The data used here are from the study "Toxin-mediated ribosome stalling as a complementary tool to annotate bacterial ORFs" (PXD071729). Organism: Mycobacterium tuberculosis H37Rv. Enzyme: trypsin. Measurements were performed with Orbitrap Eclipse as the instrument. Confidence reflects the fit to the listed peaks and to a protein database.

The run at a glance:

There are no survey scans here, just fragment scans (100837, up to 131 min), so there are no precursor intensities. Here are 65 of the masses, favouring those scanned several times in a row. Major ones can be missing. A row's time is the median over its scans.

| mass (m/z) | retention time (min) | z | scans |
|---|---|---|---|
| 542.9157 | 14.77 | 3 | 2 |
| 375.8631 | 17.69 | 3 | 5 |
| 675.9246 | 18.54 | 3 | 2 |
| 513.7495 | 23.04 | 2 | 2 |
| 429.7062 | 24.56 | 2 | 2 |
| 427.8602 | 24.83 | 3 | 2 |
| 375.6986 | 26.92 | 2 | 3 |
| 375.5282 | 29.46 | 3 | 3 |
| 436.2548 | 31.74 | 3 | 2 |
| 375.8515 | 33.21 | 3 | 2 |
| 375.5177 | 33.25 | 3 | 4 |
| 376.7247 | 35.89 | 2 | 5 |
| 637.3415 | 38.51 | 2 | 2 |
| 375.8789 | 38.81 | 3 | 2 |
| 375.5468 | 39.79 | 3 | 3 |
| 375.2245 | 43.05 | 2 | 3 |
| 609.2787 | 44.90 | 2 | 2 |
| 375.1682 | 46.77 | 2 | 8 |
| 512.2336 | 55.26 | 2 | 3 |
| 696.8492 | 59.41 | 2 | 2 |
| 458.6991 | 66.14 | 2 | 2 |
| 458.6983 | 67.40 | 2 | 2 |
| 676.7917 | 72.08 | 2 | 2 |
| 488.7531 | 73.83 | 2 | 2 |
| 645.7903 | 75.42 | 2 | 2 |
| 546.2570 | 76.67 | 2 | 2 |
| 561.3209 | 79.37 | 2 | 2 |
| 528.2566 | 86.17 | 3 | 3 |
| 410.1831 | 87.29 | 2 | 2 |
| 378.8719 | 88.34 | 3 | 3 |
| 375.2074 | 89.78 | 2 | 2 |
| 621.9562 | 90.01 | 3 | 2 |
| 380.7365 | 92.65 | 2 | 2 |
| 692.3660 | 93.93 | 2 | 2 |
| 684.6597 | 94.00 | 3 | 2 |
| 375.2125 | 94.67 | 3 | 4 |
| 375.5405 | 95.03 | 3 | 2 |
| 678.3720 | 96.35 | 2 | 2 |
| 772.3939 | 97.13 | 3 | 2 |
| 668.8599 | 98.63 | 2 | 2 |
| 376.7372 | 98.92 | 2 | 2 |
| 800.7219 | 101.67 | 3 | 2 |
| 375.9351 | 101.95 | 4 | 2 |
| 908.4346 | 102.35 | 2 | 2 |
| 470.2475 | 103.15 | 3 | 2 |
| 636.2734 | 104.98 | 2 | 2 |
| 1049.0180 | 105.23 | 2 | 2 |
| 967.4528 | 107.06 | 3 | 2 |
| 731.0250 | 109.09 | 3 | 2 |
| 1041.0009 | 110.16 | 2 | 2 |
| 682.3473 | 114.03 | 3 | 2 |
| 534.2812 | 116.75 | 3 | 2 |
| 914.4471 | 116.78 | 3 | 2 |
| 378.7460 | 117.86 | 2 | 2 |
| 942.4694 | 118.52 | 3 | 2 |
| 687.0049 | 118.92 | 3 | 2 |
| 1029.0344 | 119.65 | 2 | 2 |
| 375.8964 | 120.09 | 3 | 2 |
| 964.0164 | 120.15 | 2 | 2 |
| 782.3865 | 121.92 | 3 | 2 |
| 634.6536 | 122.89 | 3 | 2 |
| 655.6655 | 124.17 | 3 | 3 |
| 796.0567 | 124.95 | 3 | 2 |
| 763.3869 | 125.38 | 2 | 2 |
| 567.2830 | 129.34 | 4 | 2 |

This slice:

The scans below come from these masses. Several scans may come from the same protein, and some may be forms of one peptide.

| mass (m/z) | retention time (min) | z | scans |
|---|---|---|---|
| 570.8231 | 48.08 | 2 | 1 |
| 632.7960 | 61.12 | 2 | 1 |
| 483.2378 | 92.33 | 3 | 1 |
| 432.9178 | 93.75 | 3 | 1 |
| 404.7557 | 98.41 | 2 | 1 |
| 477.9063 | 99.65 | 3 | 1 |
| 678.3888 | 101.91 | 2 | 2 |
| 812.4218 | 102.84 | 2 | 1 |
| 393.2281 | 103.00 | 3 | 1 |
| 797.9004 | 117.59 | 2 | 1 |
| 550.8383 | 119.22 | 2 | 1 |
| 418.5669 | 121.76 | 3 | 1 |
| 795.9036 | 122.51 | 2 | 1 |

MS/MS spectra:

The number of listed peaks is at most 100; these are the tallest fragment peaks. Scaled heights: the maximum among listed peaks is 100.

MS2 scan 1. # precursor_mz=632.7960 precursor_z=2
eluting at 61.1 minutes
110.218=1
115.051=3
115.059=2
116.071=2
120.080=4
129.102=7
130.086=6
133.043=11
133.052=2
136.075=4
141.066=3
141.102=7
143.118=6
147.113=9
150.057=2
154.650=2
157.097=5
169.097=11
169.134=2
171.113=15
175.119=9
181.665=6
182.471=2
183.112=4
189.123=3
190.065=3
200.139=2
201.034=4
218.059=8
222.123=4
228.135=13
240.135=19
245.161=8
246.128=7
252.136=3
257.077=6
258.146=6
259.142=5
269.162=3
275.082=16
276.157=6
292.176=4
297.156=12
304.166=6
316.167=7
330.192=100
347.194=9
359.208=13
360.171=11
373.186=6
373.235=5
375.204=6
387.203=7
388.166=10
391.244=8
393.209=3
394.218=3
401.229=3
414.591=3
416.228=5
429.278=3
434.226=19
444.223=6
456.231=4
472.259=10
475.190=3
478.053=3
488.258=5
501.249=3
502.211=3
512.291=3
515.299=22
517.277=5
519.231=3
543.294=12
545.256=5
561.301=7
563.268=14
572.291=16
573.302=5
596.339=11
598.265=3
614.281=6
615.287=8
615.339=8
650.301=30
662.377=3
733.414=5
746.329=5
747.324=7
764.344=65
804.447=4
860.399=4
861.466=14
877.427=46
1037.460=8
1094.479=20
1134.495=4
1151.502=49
Call: LGGC(+57.02)LNSESAEK
Chance of being right: 0.99
Source protein: Biotin-dependent acetyl-/propionyl-coenzyme A carboxylase beta6 subunit (accD6, P9WQH5)
Explained peaks:
- internal GG, 115.051
- y1-H2O, 129.102
- y1-NH3, 130.086
- imm(C(cam)), 133.043
- a2, 143.118
- y1, 147.113
- b2, 171.113
- internal GC(+57.02)-CO, 190.065
- a3, 200.139
- internal GC(+57.02), 218.059
- b3, 228.135
- y2-H2O, 258.146
- internal GGC(+57.02), 275.082
- y2, 276.157
- y3, 347.194
- a4, 360.171
- b4, 388.166
- y4, 434.226
- b5, 501.249
- y9²⁺, 519.231
- y5-H2O, 545.256
- y5, 563.268
- b6-NH3, 598.265
- y6, 650.301
- y7-H2O, 746.329
- y7-NH3, 747.324
- y7, 764.344
- y8-NH3, 860.399
- y8, 877.427
- y9, 1037.460
- y10, 1094.479
- y11, 1151.502

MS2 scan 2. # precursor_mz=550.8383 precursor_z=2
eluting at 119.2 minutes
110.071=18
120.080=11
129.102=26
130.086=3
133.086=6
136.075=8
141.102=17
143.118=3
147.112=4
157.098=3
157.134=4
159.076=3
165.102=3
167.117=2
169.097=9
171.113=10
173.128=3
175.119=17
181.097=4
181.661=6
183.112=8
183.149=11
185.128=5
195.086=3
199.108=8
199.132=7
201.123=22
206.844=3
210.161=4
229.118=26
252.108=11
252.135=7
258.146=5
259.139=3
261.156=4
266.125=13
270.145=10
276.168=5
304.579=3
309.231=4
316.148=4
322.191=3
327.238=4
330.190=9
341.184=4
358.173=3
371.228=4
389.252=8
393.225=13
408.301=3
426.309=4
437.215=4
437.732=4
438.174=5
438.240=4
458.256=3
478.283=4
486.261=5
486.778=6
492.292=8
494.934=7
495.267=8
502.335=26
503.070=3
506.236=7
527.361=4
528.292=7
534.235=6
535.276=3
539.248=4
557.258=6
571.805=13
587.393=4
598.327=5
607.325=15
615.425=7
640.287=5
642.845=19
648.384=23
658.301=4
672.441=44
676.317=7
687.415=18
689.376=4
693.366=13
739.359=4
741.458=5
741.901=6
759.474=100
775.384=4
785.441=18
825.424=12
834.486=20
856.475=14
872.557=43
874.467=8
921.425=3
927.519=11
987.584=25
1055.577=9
Call: LDISGILITR
Chance of being right: 0.99
Source protein: Uncharacterized protein Rv1708 (Rv1708, P9WLT1)
Explained peaks:
- y1, 175.119
- a2, 201.123
- b2, 229.118
- internal ISG, 258.146
- y2-NH3, 259.139
- y2, 276.168
- internal DIS, 316.148
- internal ISGI, 371.228
- y3, 389.252
- b5, 486.261
- y4, 502.335
- y5, 615.425
- y6, 672.441
- y7-H2O, 741.458
- y7, 759.474
- y8, 872.557
- y9, 987.584

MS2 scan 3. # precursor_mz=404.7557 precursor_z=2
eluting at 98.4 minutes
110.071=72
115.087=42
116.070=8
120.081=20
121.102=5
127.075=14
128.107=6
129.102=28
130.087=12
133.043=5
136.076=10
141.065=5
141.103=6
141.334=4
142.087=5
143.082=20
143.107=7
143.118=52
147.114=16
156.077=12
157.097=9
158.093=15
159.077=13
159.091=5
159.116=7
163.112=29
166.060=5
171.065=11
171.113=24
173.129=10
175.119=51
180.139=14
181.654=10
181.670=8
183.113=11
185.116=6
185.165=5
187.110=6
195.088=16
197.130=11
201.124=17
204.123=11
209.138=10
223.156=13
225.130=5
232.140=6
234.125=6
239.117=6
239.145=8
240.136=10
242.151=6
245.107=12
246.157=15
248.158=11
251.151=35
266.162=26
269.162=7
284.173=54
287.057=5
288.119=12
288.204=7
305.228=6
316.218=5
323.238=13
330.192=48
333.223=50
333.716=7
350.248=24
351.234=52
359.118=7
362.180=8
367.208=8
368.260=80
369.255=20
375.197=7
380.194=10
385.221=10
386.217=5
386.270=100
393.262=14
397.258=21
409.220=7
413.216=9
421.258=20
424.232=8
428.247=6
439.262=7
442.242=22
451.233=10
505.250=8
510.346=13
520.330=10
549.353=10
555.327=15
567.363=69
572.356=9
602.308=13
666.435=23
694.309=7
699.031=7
Call: AAVGILHK
Chance of being right: 0.99
Source protein: Biotin-dependent acetyl-/propionyl-coenzyme A carboxylase beta6 subunit (accD6, P9WQH5)
Explained peaks:
- imm(H), 110.071
- a2, 115.087
- y1-H2O, 129.102
- y1-NH3, 130.087
- b2, 143.082
- y1, 147.114
- b3, 242.151
- y2-H2O, 266.162
- y2, 284.173
- y6²⁺, 333.716
- y3, 397.258
- internal GILH, 421.258
- y4, 510.346
- y5, 567.363
- y6, 666.435

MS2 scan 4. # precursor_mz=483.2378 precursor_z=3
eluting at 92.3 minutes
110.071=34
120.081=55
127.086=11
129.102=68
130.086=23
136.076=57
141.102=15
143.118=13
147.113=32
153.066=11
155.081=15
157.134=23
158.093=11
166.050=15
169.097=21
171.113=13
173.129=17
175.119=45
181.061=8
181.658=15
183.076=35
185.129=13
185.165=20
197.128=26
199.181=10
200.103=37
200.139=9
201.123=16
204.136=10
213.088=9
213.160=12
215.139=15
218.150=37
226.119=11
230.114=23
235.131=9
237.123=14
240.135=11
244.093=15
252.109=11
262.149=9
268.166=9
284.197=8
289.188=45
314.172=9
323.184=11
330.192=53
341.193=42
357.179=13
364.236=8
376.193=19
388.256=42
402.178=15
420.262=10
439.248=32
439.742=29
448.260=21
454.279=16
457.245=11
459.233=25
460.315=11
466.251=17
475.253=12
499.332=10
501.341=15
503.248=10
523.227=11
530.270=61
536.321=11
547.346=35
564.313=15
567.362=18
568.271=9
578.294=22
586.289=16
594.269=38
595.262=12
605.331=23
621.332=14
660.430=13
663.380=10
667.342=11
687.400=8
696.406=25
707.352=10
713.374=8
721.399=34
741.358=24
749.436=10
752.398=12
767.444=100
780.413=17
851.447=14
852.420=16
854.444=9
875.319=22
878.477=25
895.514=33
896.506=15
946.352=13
Call: KTYGGAYIAM(+15.99)NSR
Chance of being right: 0.90
Source protein: Biotin-dependent acetyl-/propionyl-coenzyme A carboxylase beta6 subunit (accD6, P9WQH5)
Explained peaks:
- imm(Y), 136.076
- y1-NH3, 158.093
- y1, 175.119
- y2, 262.149
- y3, 376.193
- y4-CH4SO, 459.233
- y4, 523.227
- y5-CH4SO, 530.270
- b6, 578.294
- y5, 594.269
- y6, 707.352
- b7, 741.358
- b8, 854.444
Further peaks fit a co-eluting peptide: AQAELLHGK, charge 2, m/z 483.77; its peaks: y1 147.113, b2 200.103, y2 204.136, y3 341.193, y4 454.279, y5 567.362, y6 696.406, y7 767.444

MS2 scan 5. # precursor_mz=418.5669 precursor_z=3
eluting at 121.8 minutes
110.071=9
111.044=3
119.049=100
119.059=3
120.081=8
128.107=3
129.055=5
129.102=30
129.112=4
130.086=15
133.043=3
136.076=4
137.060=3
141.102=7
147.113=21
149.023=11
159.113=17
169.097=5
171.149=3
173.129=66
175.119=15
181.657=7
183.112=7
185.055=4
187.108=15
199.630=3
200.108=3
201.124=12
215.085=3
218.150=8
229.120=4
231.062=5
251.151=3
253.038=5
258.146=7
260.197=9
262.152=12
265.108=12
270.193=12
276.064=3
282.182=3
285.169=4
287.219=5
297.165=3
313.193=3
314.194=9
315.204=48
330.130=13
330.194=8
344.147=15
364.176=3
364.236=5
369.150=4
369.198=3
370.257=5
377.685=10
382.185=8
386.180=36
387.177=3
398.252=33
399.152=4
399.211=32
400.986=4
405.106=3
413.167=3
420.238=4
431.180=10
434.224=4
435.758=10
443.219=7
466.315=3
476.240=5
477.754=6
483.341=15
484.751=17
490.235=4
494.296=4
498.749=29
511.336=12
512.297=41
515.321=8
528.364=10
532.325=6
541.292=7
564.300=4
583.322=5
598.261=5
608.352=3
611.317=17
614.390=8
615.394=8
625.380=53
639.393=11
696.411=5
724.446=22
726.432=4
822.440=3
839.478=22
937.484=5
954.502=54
Call: VSIDDVLIHSR
Chance of being right: 0.99
Source protein: Uncharacterized protein Rv1708 (Rv1708, P9WLT1)
Explained peaks:
- imm(H), 110.071
- imm(R), 129.112
- a2, 159.113
- b2-H2O, 169.097
- y1, 175.119
- b2, 187.108
- y3²⁺, 200.108
- y2, 262.152
- b3-H2O, 282.182
- y5²⁺, 313.193
- internal DDV, 330.130
- internal IDD, 344.147
- internal LIH, 364.236
- y3-NH3, 382.185
- y3, 399.211
- y7²⁺, 420.238
- internal SIDD, 431.180
- y8²⁺, 477.754
- y4, 512.297
- y5-NH3, 608.352
- y5, 625.380
- y6, 724.446
- y7-NH3, 822.440
- y7, 839.478
- y8-NH3, 937.484
- y8, 954.502
Further peaks fit a co-eluting peptide: RLQLQVSLPAK, charge 3, m/z 418.26; its peaks: y1 147.113, y2 218.150, b2 270.193, y3 315.204, b3 398.252, b4 511.336, y5 515.321, y6 614.390, b5 639.393

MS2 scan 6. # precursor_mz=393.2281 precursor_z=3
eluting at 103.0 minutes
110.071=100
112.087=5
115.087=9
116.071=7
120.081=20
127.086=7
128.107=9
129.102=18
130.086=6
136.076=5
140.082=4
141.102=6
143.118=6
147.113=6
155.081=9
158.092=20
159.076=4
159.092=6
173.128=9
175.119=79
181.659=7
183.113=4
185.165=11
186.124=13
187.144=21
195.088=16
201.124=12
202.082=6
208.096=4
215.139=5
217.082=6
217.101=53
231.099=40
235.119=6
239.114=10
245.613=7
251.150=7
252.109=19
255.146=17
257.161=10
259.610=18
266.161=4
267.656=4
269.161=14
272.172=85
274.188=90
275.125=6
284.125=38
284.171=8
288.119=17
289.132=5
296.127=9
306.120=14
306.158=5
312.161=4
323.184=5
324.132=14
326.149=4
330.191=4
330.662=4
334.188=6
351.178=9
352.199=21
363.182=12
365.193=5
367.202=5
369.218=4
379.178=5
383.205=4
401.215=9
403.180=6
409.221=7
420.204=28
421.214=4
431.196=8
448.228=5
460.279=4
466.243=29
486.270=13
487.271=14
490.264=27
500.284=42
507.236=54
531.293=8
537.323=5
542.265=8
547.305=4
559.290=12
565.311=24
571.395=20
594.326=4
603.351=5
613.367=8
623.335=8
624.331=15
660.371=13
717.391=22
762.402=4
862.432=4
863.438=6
Call: TIHNVLVEPR
Chance of being right: 0.99
Source protein: Uncharacterized protein Rv1708 (Rv1708, P9WLT1)
Explained peaks:
- imm(H), 110.071
- imm(R-NH3), 112.087
- y1-NH3, 158.092
- y1, 175.119
- a2, 187.144
- b2, 215.139
- y2-NH3, 255.146
- y2, 272.172
- b3-H2O, 334.188
- internal HNV, 351.178
- b3, 352.199
- internal IHN, 365.193
- y3-H2O, 383.205
- y3, 401.215
- b4-H2O, 448.228
- b4, 466.243
- y4, 500.284
- b5-H2O, 547.305
- b5, 565.311
- y5, 613.367

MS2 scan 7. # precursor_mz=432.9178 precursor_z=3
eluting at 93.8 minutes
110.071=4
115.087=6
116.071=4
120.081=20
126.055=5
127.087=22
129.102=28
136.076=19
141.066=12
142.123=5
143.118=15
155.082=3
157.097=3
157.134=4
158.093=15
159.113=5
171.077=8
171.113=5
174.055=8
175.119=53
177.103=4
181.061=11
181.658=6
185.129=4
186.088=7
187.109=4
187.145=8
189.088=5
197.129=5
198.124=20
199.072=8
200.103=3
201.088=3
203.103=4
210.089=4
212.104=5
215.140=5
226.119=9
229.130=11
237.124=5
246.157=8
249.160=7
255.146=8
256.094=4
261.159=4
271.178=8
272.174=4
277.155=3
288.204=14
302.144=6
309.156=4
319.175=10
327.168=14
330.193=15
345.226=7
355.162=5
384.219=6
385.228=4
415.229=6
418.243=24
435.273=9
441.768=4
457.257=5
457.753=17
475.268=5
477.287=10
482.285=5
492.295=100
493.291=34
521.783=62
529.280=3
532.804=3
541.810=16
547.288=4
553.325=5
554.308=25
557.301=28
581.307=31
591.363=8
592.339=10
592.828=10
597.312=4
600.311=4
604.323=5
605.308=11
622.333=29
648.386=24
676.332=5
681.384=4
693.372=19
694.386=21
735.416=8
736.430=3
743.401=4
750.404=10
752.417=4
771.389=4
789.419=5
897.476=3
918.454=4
Call: LTEALAQAPARR
Chance of being right: 0.90
Source protein: Biotin-dependent acetyl-/propionyl-coenzyme A carboxylase beta6 subunit (accD6, P9WQH5)
Explained peaks:
- y1-NH3, 158.093
- y1, 175.119
- a2, 187.145
- b2-H2O, 197.129
- b2, 215.140
- y7²⁺, 385.228
- y8²⁺, 441.768
- y9²⁺, 477.287
- y4-NH3, 482.285
- y10-H2O²⁺, 532.804
- y10²⁺, 541.810
- y5-NH3, 553.325
- y11²⁺, 592.339
- y6-NH3, 681.384
- y7-NH3, 752.417
Further peaks fit a co-eluting peptide: GLLYVSGR, charge 2, m/z 432.75; its peaks: b2 171.113, y3 319.175, y4 418.243, y5 581.307, y6 694.386

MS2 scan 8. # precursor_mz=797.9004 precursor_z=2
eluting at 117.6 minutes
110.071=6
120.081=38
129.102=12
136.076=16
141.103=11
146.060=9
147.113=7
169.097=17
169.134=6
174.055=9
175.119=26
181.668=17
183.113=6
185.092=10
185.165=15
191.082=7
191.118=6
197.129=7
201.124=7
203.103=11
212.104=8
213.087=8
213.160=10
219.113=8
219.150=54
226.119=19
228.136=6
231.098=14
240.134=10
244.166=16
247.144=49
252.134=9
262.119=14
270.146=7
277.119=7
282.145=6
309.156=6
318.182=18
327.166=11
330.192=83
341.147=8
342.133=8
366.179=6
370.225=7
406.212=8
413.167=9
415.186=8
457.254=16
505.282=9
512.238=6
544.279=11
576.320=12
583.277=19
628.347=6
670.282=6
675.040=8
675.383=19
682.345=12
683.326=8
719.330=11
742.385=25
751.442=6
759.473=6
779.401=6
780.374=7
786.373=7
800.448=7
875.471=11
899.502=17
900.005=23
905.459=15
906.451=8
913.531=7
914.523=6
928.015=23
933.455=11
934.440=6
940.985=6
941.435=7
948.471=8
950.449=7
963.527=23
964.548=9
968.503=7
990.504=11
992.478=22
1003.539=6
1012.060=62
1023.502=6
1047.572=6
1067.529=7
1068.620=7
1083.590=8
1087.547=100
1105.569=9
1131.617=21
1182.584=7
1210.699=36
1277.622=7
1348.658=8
Call: VFAW(+3.99)PDAEVAVMGAK
Chance of being right: 0.90
Source protein: Biotin-dependent acetyl-/propionyl-coenzyme A carboxylase beta6 subunit (accD6, P9WQH5)
Explained peaks:
- imm(F), 120.081
- y1-H2O, 129.102
- y1, 147.113
- y2-NH3, 201.124
- a2, 219.150
- b2, 247.144
- b3, 318.182
- y4, 406.212
- internal PDAE, 413.167
- internal DAEV, 415.186
- y5, 505.282
- internal PDAEV, 512.238
- y11²⁺, 544.279
- y6, 576.320
- internal PDAEVA, 583.277
- y7, 675.383
- y9, 875.471
- y10, 990.504
- y11, 1087.547
- y12, 1277.622
- y13, 1348.658

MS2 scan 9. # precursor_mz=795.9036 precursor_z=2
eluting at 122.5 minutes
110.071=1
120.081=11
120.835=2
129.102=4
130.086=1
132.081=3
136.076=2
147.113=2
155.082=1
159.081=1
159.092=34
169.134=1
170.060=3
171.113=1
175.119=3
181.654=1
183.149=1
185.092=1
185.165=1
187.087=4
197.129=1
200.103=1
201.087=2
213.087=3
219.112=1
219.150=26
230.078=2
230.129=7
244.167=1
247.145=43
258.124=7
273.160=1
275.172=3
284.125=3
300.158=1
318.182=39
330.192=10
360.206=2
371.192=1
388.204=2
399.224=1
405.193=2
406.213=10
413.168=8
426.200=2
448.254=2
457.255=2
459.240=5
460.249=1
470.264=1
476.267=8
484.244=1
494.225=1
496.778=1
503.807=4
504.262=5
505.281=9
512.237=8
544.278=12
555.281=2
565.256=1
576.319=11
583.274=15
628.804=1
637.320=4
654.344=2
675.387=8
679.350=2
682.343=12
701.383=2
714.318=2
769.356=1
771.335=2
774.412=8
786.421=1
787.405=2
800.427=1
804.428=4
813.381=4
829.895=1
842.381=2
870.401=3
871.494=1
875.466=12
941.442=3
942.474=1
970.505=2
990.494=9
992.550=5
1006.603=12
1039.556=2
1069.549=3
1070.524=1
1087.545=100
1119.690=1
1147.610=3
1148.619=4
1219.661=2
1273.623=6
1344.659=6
Relative to scan 8, this peptide measures about 3.99 Da lighter. The peaks in common include that scan's y4, y5, y6, y7, y9, y10, y11 and y11²⁺. Moved by the same mass: that scan's y12 to 1273.623, y13 to 1344.659.
Call: VFAWPDAEVAVMGAK
Chance of being right: 0.99
Source protein: Biotin-dependent acetyl-/propionyl-coenzyme A carboxylase beta6 subunit (accD6, P9WQH5)
Explained peaks:
- imm(F), 120.081
- y1-H2O, 129.102
- y1-NH3, 130.086
- y1, 147.113
- imm(W), 159.092
- internal VA, 171.113
- internal PD-CO, 185.092
- internal AE, 201.087
- internal PD, 213.087
- internal FA, 219.112
- a2, 219.150
- internal AW-CO, 230.129
- b2, 247.145
- internal AW, 258.124
- y3, 275.172
- internal PDA, 284.125
- internal AEV, 300.158
- b3, 318.182
- internal AEVA, 371.192
- y4-H2O, 388.204
- internal EVAV, 399.224
- internal FAW, 405.193
- y4, 406.213
- internal PDAE, 413.168
- a4, 476.267
- b4, 504.262
- y5, 505.281
- internal PDAEV, 512.237
- y11²⁺, 544.278
- y6, 576.319
- internal PDAEVA, 583.274
- y12-NH3²⁺, 628.804
- y12²⁺, 637.320
- y7, 675.387
- y8-H2O, 786.421
- y8, 804.428
- y9, 875.466
- y10, 990.494
- y11-NH3, 1070.524
- y11, 1087.545
- y12, 1273.623
- y13, 1344.659

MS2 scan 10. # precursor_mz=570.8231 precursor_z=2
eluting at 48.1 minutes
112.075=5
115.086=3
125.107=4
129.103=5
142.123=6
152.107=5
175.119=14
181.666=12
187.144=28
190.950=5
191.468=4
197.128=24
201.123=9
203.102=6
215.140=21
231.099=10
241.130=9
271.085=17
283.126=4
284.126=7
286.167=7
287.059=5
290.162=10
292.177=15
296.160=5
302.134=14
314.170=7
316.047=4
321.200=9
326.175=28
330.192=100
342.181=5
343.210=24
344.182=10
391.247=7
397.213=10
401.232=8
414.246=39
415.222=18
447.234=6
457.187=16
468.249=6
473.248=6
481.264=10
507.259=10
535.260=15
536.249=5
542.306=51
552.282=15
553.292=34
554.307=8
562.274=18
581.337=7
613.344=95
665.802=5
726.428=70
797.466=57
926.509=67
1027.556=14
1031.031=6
Call: LTEALAQAPAR
Chance of being right: 0.99
Source protein: Biotin-dependent acetyl-/propionyl-coenzyme A carboxylase beta6 subunit (accD6, P9WQH5)
Explained peaks:
- y1, 175.119
- a2, 187.144
- b2-H2O, 197.128
- internal TE-CO, 203.102
- b2, 215.140
- internal TE, 231.099
- internal TEA-H2O, 284.126
- internal EAL-H2O, 296.160
- internal TEA, 302.134
- internal EAL, 314.170
- b3-H2O, 326.175
- y3, 343.210
- b3, 344.182
- b4-H2O, 397.213
- y4, 414.246
- b4, 415.222
- y5, 542.306
- b6-H2O, 581.337
- y6, 613.344
- y7, 726.428
- y8, 797.466
- y9, 926.509
- y10, 1027.556

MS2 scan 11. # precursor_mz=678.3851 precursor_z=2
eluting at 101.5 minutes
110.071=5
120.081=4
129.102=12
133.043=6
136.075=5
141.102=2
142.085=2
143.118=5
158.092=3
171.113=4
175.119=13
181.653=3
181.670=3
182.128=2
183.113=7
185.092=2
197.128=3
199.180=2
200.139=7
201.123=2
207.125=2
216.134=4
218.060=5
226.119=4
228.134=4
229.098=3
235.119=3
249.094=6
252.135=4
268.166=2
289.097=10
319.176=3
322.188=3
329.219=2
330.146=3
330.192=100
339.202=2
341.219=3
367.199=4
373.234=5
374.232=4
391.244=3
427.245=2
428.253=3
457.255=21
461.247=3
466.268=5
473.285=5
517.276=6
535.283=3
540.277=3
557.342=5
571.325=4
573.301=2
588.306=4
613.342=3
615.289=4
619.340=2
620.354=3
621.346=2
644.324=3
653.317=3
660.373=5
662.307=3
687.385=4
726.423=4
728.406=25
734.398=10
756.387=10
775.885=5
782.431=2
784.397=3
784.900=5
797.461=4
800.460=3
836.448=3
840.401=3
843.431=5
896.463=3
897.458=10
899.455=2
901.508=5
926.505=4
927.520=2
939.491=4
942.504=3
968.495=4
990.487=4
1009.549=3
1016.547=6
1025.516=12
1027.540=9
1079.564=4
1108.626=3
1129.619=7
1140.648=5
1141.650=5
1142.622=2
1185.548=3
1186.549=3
Compared with scan 10, this peptide measures about 215.12 Da heavier. Shared peaks include scan 10's y1, y6, y7, y8, y9 and y10.
Call: SKLTEALAQAPAR
Chance of being right: 0.90
Source protein: Biotin-dependent acetyl-/propionyl-coenzyme A carboxylase beta6 subunit (accD6, P9WQH5)
Explained peaks:
- y1-NH3, 158.092
- y1, 175.119
- b2, 216.134
- b3, 329.219
- y6, 613.342
- y7, 726.423
- y8, 797.461
- y9, 926.505
- y10-H2O, 1009.549
- y10, 1027.540
- y11, 1140.648
- y11 iso1, 1141.650

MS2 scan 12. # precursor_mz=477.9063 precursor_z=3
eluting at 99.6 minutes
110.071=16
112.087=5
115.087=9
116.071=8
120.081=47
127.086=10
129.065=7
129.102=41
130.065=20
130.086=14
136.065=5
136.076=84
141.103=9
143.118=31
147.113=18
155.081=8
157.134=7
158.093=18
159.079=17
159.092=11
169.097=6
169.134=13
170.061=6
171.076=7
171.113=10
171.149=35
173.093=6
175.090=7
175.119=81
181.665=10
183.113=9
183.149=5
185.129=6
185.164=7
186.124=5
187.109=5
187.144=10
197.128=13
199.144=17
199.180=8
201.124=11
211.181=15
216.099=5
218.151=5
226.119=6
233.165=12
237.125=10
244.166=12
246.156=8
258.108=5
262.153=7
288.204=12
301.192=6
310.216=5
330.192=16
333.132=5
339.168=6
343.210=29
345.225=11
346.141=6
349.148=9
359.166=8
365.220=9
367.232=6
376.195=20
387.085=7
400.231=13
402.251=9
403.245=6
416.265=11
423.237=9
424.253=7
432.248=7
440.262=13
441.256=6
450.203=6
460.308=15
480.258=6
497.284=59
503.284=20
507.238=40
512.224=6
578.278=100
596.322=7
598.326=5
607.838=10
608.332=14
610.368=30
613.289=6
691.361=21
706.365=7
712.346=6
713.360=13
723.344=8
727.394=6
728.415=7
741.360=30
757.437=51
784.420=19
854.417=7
Compared with scan 4, the neutral mass is about 15.99 Da lighter. Recurring here: scan 4's b7, y1, y2 and y3. Shifted by that mass: that scan's y4 to 507.238, y5 to 578.278, y6 to 691.361.
Call: KTYGGAYIAMNSR
Chance of being right: 0.99
Source protein: Biotin-dependent acetyl-/propionyl-coenzyme A carboxylase beta6 subunit (accD6, P9WQH5)
Explained peaks:
- imm(R-NH3), 112.087
- imm(Y), 136.076
- y1-NH3, 158.093
- y1, 175.119
- y2, 262.153
- y3-NH3, 359.166
- a3, 365.220
- y3, 376.195
- y4, 507.238
- y5, 578.278
- y6, 691.361
- b7-H2O, 723.344
- b7, 741.360
- y7, 854.417

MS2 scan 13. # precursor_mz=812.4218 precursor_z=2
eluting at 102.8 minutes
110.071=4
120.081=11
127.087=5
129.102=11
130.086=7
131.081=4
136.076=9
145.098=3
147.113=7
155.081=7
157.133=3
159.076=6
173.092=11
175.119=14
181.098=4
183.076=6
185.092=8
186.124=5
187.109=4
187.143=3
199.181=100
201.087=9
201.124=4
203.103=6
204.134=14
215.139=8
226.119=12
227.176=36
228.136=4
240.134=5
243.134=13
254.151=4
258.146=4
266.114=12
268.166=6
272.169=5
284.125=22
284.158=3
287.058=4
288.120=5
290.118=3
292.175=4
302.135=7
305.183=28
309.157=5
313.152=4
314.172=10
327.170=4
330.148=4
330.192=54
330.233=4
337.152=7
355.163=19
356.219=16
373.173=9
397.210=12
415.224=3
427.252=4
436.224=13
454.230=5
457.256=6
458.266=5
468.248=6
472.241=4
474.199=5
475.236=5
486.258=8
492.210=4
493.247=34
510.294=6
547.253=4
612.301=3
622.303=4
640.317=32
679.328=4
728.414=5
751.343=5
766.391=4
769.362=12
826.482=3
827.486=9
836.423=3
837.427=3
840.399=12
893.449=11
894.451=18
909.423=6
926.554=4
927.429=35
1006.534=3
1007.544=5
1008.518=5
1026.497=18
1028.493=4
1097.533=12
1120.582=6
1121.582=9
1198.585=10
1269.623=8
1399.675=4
Call: TTSTINLGAALGEYGR
Chance of being right: 0.90
Source protein: Uncharacterized protein Rv1708 (Rv1708, P9WLT1)
Explained peaks:
- imm(Y), 136.076
- y1, 175.119
- b2-H2O, 185.092
- b2, 203.103
- b4-H2O, 373.173
- b5-H2O, 486.258
- y8, 836.423
- y8 iso1, 837.427
- y9, 893.449
- y10, 1006.534
- y11, 1120.582
Further peaks fit a co-eluting peptide: LIEATAVSAEFGMTGK, charge 2, m/z 812.92; its peaks: y1 147.113, y2 204.134, b2 227.176, y3 305.183, b3 356.219, y4 436.224, y5 493.247, y6 640.317, y7 769.362, y8 840.399, y9 927.429, y10 1026.497, y11 1097.533, y12 1198.585, y13 1269.623

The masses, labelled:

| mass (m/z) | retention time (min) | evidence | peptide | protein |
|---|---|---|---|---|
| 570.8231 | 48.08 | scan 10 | LTEALAQAPAR | accD6 |
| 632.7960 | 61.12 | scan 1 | LGGC(+57.02)LNSESAEK | accD6 |
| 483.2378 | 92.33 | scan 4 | KTYGGAYIAM(+15.99)NSR | accD6 |
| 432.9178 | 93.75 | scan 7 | LTEALAQAPARR | accD6 |
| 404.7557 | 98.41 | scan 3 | AAVGILHK | accD6 |
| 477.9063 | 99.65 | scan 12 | KTYGGAYIAMNSR | accD6 |
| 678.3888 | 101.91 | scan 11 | SKLTEALAQAPAR | accD6 |
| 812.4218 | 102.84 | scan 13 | TTSTINLGAALGEYGR | Rv1708 |
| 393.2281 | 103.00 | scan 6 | TIHNVLVEPR | Rv1708 |
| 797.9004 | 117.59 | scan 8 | VFAW(+3.99)PDAEVAVMGAK | accD6 |
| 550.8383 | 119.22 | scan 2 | LDISGILITR | Rv1708 |
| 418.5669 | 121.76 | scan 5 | VSIDDVLIHSR | Rv1708 |
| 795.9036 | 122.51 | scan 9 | VFAWPDAEVAVMGAK | accD6 |

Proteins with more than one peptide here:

- Scans 1, 3, 4, 7, 8, 9, 10, 11 and 12: 7 peptides of Biotin-dependent acetyl-/propionyl-coenzyme A carboxylase beta6 subunit (accD6, P9WQH5). These scans cover residues 291-302, 362-374, 381-403 and 452-465 of its 473 residues.
- Scans 2, 5, 6 and 13: 4 peptides of Uncharacterized protein Rv1708 (Rv1708, P9WLT1). These scans cover residues 79-94, 121-141 and 239-248 of its 318 residues.